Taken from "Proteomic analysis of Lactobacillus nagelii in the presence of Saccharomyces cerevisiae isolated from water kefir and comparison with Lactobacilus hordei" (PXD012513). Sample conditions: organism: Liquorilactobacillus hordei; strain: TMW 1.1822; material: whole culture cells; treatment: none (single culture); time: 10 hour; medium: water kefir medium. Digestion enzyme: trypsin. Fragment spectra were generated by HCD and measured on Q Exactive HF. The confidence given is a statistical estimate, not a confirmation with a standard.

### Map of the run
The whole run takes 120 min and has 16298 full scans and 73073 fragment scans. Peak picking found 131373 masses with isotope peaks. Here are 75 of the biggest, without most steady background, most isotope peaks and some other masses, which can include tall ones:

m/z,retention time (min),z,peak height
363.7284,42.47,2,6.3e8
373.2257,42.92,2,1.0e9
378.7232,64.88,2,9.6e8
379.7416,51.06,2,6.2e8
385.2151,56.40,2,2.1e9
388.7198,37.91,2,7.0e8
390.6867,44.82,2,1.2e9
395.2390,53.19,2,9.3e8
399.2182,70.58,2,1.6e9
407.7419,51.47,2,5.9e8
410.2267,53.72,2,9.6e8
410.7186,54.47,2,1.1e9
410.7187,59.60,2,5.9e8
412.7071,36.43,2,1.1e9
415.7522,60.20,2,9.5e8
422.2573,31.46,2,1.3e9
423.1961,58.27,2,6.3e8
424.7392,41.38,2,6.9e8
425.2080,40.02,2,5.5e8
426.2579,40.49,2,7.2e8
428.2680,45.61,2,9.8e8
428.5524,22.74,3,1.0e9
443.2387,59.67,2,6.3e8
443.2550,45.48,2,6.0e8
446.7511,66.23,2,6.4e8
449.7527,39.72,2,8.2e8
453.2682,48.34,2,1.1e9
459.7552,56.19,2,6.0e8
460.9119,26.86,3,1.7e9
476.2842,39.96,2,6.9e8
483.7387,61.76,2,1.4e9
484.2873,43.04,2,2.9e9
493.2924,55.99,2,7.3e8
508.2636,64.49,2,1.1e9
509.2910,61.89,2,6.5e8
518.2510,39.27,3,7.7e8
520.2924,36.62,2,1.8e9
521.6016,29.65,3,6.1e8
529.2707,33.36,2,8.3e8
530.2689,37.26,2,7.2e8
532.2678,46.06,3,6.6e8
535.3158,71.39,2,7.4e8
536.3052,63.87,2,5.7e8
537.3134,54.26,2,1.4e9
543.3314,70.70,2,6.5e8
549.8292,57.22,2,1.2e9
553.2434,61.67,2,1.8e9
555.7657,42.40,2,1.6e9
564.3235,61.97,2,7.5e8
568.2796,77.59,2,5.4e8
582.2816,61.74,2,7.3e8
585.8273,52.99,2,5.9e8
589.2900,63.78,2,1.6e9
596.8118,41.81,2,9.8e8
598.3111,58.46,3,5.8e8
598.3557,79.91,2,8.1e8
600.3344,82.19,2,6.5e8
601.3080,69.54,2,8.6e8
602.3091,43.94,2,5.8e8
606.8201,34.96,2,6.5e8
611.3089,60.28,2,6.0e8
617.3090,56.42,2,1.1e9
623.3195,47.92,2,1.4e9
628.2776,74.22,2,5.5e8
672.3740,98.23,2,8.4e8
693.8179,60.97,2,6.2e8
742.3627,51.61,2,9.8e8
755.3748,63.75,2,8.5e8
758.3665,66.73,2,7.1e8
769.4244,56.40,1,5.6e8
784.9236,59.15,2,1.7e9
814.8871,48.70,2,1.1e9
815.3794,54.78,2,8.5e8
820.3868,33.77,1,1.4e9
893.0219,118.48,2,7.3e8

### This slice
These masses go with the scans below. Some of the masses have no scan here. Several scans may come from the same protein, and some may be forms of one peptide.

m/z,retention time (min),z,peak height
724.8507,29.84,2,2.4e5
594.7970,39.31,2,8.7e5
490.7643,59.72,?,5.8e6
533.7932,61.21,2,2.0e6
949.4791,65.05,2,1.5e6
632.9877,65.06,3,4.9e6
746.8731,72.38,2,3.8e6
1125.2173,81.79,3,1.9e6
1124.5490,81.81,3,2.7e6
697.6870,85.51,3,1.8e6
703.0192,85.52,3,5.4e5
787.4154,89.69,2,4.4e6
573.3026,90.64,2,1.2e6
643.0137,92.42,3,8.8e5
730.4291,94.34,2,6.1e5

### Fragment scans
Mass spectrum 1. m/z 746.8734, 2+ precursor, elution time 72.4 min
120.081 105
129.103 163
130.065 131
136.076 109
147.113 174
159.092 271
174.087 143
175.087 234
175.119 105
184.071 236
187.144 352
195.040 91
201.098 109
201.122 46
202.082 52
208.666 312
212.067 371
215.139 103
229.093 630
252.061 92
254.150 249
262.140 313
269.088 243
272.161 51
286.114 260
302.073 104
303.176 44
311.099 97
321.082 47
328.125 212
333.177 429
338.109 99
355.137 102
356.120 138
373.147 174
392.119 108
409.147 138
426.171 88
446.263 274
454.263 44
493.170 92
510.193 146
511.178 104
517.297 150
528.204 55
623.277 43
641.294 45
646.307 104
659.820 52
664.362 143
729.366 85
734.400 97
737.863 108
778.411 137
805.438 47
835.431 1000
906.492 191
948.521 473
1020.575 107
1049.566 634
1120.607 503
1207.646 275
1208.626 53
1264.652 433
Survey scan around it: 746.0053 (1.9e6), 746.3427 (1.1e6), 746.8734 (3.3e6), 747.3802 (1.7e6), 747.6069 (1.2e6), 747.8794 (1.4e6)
Top hit: NNGSATLGNFALADK, 0.99
Source protein: Fructokinase (BSQ49_12430, A0A3Q8CN27, Liquorilactobacillus hordei)
Explained peaks:
- 835.431: y8
- 1049.566: y10
- 229.093: b2
- 1120.607: y11
- 948.521: y9
- 1264.652: y13
- 333.177: y3
- 212.067: b2-NH3
- 187.144: internal TL-CO
- 262.140: y2
- 1207.646: y12
- 446.263: y4
- 286.114: b3
- 254.150: internal TLG-H2O
- 269.088: b3-NH3
- 147.113: y1
- 373.147: b4
- 129.103: y1-H2O
- 517.297: y5
- 664.362: y6
- 356.120: b4-NH3
- 778.411: y7
- 201.098: a2
- 737.863: prec-H2O²⁺
- 120.081: F immonium
- 215.139: internal TL
- 355.137: b4-H2O
- 426.171: b5-H2O
- 528.204: b6-NH3
- 272.161: internal TLG
- 641.294: b7-NH3

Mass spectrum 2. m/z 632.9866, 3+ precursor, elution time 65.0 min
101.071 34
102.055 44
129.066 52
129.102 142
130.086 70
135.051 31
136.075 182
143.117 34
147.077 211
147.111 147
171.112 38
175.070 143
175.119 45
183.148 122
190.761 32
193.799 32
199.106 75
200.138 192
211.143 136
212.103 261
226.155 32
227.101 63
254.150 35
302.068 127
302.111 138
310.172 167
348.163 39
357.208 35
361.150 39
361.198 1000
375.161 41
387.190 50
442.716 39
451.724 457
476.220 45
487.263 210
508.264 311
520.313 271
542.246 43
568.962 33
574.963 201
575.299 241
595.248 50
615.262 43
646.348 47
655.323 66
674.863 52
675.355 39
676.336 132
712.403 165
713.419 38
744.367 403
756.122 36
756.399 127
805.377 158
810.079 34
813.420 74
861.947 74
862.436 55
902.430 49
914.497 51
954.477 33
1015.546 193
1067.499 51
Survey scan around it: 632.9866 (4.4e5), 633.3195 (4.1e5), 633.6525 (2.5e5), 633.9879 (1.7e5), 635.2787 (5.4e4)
Top hit: SSPNYGYITTTPKPGWK, 0.99
Source protein: Fructokinase (BSQ49_12430, A0A3Q8CN27, Liquorilactobacillus hordei)
Explained peaks:
- 575.299: y15³⁺ isotope
- 147.077: a2
- 487.263: y4
- 574.963: y15³⁺
- 1015.546: y9
- 136.075: Y immonium
- 712.403: y6
- 147.111: y1
- 175.070: b2
- 129.102: y1-H2O
- 756.399: y13²⁺
- 813.420: y14²⁺
- 861.947: y15²⁺
- 130.086: y1-NH3
- 674.863: y12²⁺
- 914.497: y8
- 595.248: internal PNYGY
- 646.348: y11²⁺
- 375.161: internal PNY

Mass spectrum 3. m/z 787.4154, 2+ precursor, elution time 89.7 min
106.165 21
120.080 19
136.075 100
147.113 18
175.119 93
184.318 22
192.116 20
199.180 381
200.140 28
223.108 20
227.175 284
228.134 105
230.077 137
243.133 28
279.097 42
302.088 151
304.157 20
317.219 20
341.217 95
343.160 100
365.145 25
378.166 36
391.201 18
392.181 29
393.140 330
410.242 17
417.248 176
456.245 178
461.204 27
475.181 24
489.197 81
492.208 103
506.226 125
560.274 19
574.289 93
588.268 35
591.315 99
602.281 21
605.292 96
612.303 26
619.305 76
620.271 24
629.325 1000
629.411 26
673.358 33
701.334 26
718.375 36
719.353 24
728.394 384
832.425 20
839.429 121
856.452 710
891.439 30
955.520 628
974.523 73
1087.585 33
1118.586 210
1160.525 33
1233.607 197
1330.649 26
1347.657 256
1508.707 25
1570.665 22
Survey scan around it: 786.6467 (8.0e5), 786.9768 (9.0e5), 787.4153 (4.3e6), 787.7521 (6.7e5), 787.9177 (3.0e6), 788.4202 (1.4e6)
Top hit: LLNDYVQVPDLER, 0.99
Source protein: Fructokinase (BSQ49_12430, A0A3Q8CN27, Liquorilactobacillus hordei)
Explained peaks:
- 629.325: y5
- 856.452: y7
- 955.520: y8
- 728.394: y6
- 199.180: a2
- 393.140: internal NDY
- 227.175: b2
- 1347.657: y11
- 1118.586: y9
- 1233.607: y10
- 456.245: b4
- 417.248: y3
- 230.077: internal ND
- 506.226: internal LNDY
- 839.429: y7-NH3
- 228.134: internal LN
- 492.208: internal NDYV
- 343.160: internal LND
- 136.075: Y immonium
- 591.315: a5
- 341.217: b3
- 175.119: y1
- 619.305: b5
- 279.097: internal DY
- 378.166: internal DYV
- 718.375: b6
- 243.133: internal LE
- 200.140: internal LN-CO
- 612.303: y5-NH3
- 602.281: b5-NH3
- 304.157: y2
- 391.201: internal YVQ

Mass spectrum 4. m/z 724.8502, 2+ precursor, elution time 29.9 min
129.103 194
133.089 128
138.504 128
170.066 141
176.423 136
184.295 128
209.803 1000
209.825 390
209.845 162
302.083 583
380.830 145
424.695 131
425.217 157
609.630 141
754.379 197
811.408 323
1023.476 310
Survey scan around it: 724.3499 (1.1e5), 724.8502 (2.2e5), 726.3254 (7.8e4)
Top hit: unidentified

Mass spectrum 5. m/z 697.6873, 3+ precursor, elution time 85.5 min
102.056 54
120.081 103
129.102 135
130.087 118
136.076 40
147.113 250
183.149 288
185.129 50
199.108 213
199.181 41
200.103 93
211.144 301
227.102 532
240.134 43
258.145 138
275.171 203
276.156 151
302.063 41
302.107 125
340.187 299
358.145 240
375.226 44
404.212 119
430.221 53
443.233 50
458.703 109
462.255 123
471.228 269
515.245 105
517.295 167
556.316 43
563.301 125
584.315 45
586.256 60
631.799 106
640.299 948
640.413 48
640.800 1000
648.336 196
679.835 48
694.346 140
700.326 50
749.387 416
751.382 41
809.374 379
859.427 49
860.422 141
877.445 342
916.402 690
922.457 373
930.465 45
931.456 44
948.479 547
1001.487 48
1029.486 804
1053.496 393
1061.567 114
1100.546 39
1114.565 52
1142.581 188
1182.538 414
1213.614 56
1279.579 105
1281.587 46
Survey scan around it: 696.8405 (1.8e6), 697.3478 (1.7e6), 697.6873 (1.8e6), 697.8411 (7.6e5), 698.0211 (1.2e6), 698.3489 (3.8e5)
Top hit: AVREEDSELIAQTMLEGAK picked at isotope +1, 0.99
Source protein: DUF2508 domain-containing protein (BSQ49_02890, A0A3Q8C8V3, Liquorilactobacillus hordei)
Explained peaks:
- 1029.486: b9
- 916.402: b8
- 948.479: y9
- 749.387: y7
- 877.445: y8
- 147.113: y1
- 275.171: y3
- 648.336: y6
- 1142.581: b10
- 517.295: y5
- 860.422: y8-NH3
- 258.145: y3-NH3
- 129.102: y1-H2O
- 404.212: y4
- 130.087: y1-NH3
- 1061.567: y10
- 458.703: b8²⁺
- 515.245: b9²⁺
- 200.103: internal AQ
- 1213.614: b11
- 102.056: E immonium
- 430.221: y8-H2O²⁺
- 185.129: internal IA
- 700.326: b6
- 859.427: y8-H2O
- 1001.487: y18-NH3²⁺
- 930.465: y9-H2O
- 931.456: y9-NH3

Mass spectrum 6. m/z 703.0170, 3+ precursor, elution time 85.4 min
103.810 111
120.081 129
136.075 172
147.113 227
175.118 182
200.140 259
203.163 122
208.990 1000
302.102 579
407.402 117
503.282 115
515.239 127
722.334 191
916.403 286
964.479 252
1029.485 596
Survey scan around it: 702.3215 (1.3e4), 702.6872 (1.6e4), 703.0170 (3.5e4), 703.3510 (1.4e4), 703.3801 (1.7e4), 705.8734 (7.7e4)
Top hit: AVREEDSELIAQTM[+15.9949]LEGAK picked at isotope +1, 0.60
Source protein: DUF2508 domain-containing protein (BSQ49_02890, A0A3Q8C8V3, Liquorilactobacillus hordei), if the peptide is right
Explained peaks:
- 1029.485: b9
- 916.403: b8
- 200.140: y2-H2O
- 964.479: y9
- 147.113: y1

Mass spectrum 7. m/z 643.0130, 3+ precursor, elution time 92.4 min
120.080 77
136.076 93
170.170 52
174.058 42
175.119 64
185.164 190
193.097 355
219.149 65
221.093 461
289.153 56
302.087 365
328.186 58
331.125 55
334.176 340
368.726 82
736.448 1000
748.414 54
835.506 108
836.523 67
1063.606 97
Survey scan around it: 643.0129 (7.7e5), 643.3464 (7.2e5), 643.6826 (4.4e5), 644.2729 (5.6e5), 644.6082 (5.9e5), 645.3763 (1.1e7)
Top hit: GYLVDSGATDLVPHIITR, 0.90
Source protein: Pseudouridine synthase (BSQ49_01350, A0A3S6QM12, Liquorilactobacillus hordei)
Explained peaks:
- 736.448: y6
- 221.093: b2
- 193.097: a2
- 334.176: b3
- 835.506: y7
- 1063.606: y9
- 136.076: Y immonium
- 368.726: y6²⁺
- 175.119: y1
- 328.186: internal LVD
- 331.125: internal DSGA

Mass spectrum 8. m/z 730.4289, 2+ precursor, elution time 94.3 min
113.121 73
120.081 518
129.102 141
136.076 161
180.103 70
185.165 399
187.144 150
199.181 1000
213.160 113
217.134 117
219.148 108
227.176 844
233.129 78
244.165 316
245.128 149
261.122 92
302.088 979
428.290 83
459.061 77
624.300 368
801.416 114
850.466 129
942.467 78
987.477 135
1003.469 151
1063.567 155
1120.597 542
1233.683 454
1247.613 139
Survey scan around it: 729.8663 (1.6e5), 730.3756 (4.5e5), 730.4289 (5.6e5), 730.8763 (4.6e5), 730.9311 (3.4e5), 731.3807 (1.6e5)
Top hit: IILGGGVTNEIFVK, 0.90
Source protein: Fructokinase (BSQ49_12430, A0A3Q8CN27, Liquorilactobacillus hordei)
Explained peaks:
- 199.181: a2
- 227.176: b2
- 1120.597: y11
- 120.081: F immonium
- 1233.683: y12
- 1063.567: y10
- 129.102: y1-H2O
- 850.466: y7

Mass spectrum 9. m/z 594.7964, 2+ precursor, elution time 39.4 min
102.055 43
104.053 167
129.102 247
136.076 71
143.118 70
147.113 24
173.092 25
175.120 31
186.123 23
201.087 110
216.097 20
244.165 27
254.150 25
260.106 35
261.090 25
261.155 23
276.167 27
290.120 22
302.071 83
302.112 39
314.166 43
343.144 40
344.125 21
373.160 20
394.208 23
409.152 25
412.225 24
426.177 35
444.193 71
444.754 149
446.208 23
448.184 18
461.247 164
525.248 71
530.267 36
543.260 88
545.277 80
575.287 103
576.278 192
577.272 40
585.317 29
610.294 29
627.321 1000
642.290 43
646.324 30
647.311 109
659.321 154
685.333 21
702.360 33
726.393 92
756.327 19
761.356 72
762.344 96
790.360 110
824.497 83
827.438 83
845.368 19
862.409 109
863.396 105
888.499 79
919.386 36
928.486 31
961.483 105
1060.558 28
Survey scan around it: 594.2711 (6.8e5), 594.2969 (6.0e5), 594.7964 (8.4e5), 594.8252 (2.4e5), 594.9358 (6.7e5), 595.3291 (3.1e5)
Top hit: AGMTTVPGPSNR picked at isotope +1, 0.99
Source protein: Pseudouridine synthase (BSQ49_01350, A0A3S6QM12, Liquorilactobacillus hordei)
Explained peaks:
- 627.321: y6
- 104.053: M immonium
- 726.393: y7
- 543.260: b6-H2O
- 827.438: y8
- 444.193: b5-H2O
- 314.166: y6²⁺
- 343.144: b4-H2O
- 530.267: y5
- 260.106: b3
- 175.120: y1
- 928.486: y9
- 610.294: y6-NH3
- 254.150: internal VPG
- 290.120: internal GMT

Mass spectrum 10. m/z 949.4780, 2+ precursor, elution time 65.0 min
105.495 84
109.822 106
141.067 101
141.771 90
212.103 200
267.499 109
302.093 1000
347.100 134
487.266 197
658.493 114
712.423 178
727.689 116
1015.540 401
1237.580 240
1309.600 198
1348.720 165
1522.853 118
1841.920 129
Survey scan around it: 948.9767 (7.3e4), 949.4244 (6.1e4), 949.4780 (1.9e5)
Top hit: SSPNYGYITTTPKPGWK picked at isotope +1, 0.90
Source protein: Fructokinase (BSQ49_12430, A0A3Q8CN27, Liquorilactobacillus hordei)
Explained peaks:
- 1015.540: y9
- 487.266: y4
- 712.423: y6
- 1348.720: y12

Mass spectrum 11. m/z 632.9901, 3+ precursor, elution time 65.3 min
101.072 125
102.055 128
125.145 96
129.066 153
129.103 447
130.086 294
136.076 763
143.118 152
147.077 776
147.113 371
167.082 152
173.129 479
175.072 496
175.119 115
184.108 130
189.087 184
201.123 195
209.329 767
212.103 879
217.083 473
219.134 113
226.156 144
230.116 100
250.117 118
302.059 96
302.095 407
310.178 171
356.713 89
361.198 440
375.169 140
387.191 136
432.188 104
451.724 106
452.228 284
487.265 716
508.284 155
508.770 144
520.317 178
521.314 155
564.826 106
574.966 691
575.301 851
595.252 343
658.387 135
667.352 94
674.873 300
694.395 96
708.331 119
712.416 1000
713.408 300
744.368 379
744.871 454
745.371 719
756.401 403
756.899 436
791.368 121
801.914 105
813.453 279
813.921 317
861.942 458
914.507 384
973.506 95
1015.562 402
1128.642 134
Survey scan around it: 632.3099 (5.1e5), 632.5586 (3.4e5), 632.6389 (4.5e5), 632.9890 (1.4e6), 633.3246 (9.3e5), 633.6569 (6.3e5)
The same precursor as scan 2 and at about the same time. The peaks in common include that scan's y4, y6, y8, y9, y12²⁺, y13²⁺, y15²⁺ and y15³⁺.
Top hit: SSPNYGYITTTPKPGWK, 0.99
Source protein: Fructokinase (BSQ49_12430, A0A3Q8CN27, Liquorilactobacillus hordei)
Explained peaks:
- 712.416: y6
- 575.301: y15³⁺ isotope
- 147.077: a2
- 136.076: Y immonium
- 745.371: b14-H2O²⁺
- 487.265: y4
- 574.966: y15³⁺
- 175.072: b2
- 861.942: y15²⁺
- 129.103: y1-H2O
- 756.899: y13²⁺ isotope
- 756.401: y13²⁺
- 1015.562: y9
- 914.507: y8
- 147.113: y1
- 595.252: internal PNYGY
- 674.873: y12²⁺
- 130.086: y1-NH3
- 813.453: y7
- 508.284: y9²⁺
- 375.169: internal PNY
- 1128.642: y10
- 564.826: y10²⁺
- 432.188: internal PNYG
- 356.713: y6²⁺

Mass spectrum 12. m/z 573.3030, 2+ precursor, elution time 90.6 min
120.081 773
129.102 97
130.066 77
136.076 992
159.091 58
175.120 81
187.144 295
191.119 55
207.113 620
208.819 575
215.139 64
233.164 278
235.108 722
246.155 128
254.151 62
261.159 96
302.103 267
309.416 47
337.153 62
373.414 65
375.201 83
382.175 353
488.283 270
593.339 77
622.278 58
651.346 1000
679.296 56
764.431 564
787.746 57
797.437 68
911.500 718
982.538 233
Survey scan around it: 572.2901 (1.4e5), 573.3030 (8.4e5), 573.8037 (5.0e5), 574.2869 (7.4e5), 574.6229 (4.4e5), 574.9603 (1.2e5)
Top hit: YAFLYLEAR, 0.99
Source protein: DUF2508 domain-containing protein (BSQ49_02890, A0A3Q8C8V3, Liquorilactobacillus hordei)
Explained peaks:
- 651.346: y5
- 136.076: Y immonium
- 120.081: F immonium
- 235.108: b2
- 911.500: y7
- 207.113: a2
- 764.431: y6
- 382.175: b3
- 233.164: internal FL-CO
- 488.283: y4
- 982.538: y8
- 246.155: y2
- 261.159: internal FL
- 375.201: y3
- 175.120: y1

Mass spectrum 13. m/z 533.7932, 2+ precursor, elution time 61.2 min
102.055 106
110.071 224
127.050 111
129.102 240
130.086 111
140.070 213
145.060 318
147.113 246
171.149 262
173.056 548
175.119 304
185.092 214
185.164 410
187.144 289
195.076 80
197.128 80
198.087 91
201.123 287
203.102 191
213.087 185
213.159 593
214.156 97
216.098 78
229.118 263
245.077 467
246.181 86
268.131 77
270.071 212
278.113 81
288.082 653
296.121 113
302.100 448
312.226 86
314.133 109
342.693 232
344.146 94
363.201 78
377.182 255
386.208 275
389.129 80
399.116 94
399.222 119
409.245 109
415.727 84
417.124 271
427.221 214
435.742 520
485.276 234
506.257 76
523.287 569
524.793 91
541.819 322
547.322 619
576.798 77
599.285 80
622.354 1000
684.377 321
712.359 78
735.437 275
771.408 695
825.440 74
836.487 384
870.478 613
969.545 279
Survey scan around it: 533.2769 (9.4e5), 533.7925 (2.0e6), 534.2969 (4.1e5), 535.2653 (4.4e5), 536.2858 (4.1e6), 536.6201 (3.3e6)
Top hit: ETTLVNYVK, 0.99
Source protein: Pseudouridine synthase (BSQ49_01350, A0A3S6QM12, Liquorilactobacillus hordei)
Explained peaks:
- 622.354: y5
- 523.287: y4
- 836.487: y7
- 735.437: y6
- 377.182: internal VNY
- 147.113: y1
- 129.102: y1-H2O
- 427.221: b4-H2O
- 203.102: a2
- 213.087: b2-H2O
- 130.086: y1-NH3
- 409.245: y3
- 314.133: b3-H2O
- 102.055: a1
- 246.181: y2
- 506.257: y4-NH3

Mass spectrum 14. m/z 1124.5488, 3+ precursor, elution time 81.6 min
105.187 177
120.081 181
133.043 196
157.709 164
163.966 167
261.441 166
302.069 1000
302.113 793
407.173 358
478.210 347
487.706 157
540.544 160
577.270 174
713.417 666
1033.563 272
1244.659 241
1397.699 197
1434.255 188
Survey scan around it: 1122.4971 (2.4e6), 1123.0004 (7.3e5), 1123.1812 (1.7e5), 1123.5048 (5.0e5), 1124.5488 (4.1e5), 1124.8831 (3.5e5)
Top hit: FVC[+57.0215]AVGNENYQVQDQVQFPTTTPEETLKK picked at isotope +1, 0.55
Source protein: Fructokinase (BSQ49_12430, A0A3Q8CN27, Liquorilactobacillus hordei), if the peptide is right
Explained peaks:
- 407.173: b3
- 478.210: b4
- 1244.659: y11
- 1397.699: y24²⁺
- 133.043: C(cam) immonium
- 120.081: F immonium
- 577.270: b5

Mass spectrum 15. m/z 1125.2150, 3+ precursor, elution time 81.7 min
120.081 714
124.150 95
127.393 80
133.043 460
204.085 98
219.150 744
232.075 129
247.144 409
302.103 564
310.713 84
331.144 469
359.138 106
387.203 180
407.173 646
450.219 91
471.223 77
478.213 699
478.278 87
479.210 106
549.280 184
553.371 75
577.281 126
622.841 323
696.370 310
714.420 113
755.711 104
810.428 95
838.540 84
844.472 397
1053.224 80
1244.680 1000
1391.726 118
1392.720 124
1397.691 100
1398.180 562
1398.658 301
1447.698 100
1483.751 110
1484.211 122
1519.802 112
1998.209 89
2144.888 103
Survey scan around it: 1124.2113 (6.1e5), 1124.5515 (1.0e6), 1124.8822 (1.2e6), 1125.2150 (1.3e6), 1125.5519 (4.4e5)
Top hit: FVC[+57.0215]AVGNENYQVQDQVQFPTTTPEETLKK picked at isotope +3, 0.25; alternatively FVC[+57.0215]AVGN[+0.9840]ENYQVQDQVQFPTTTPEETLKK picked at isotope +2, 0.20; alternatively FVC[+57.0215]AVGNEN[+0.9840]YQVQDQVQFPTTTPEETLKK picked at isotope +2, 0.20; alternatively FVC[+57.0215]AVGNENYQ[+0.9840]VQDQVQFPTTTPEETLKK picked at isotope +2, 0.05
Source protein: Fructokinase (BSQ49_12430, A0A3Q8CN27, Liquorilactobacillus hordei), if the peptide is right
Explained peaks under the best match:
- 1244.680: y11
- 219.150: a2
- 120.081: F immonium
- 478.213: b4
- 407.173: b3
- 1398.180: y24²⁺ isotope
- 331.144: internal VC[+57.0215]A
- 133.043: C(cam) immonium
- 247.144: b2
- 844.472: y7
- 622.841: y11²⁺
- 696.370: y12²⁺
- 232.075: internal C[+57.0215]A
- 577.281: b5
- 1392.720: y12 isotope
- 1391.726: y12
- 1519.802: y13
- 1397.691: y24²⁺
- 450.219: a4
- 471.223: internal QVQD

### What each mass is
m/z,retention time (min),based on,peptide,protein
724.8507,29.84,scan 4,unknown,-
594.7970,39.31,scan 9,AGMTTVPGPSNR picked at isotope +1,Pseudouridine synthase (A0A3S6QM12)
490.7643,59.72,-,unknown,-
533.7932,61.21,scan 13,ETTLVNYVK,Pseudouridine synthase (A0A3S6QM12)
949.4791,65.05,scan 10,SSPNYGYITTTPKPGWK picked at isotope +1,Fructokinase (A0A3Q8CN27)
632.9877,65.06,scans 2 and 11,SSPNYGYITTTPKPGWK,Fructokinase (A0A3Q8CN27)
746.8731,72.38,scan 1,NNGSATLGNFALADK,Fructokinase (A0A3Q8CN27)
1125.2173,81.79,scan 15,FVC[+57.0215]AVGNENYQVQDQVQFPTTTPEETLKK picked at isotope +3 (only a guess),"Fructokinase (A0A3Q8CN27), if the peptide is right"
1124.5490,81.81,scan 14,FVC[+57.0215]AVGNENYQVQDQVQFPTTTPEETLKK picked at isotope +1 (uncertain),"Fructokinase (A0A3Q8CN27), if the peptide is right"
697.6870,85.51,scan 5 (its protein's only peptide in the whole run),AVREEDSELIAQTMLEGAK picked at isotope +1,DUF2508 domain-containing protein (A0A3Q8C8V3) (rests on one peptide)
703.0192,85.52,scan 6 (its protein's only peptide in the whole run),AVREEDSELIAQTM[+15.9949]LEGAK picked at isotope +1 (uncertain),"DUF2508 domain-containing protein (A0A3Q8C8V3), if the peptide is right (rests on one peptide)"
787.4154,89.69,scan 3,LLNDYVQVPDLER,Fructokinase (A0A3Q8CN27)
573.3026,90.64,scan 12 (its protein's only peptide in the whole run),YAFLYLEAR,DUF2508 domain-containing protein (A0A3Q8C8V3) (rests on one peptide)
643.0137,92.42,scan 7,GYLVDSGATDLVPHIITR,Pseudouridine synthase (A0A3S6QM12)
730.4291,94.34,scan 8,IILGGGVTNEIFVK,Fructokinase (A0A3Q8CN27)

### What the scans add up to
- Scans 1, 2, 3, 8, 10 and 11: 4 peptides of Fructokinase (BSQ49_12430, A0A3Q8CN27, Liquorilactobacillus hordei). These scans cover residues 67-83, 229-242, 251-263 and 272-286 of its 290 residues. Scans 14 and 15 may belong here too.
- Scans 5 and 12: 2 peptides of DUF2508 domain-containing protein (BSQ49_02890, A0A3Q8C8V3, Liquorilactobacillus hordei). These scans cover residues 37-64 of its 79 residues. Scan 6 may belong here too.
- Scans 7, 9 and 13: 3 peptides of Pseudouridine synthase (BSQ49_01350, A0A3S6QM12, Liquorilactobacillus hordei). These scans cover residues 92-130 of its 289 residues.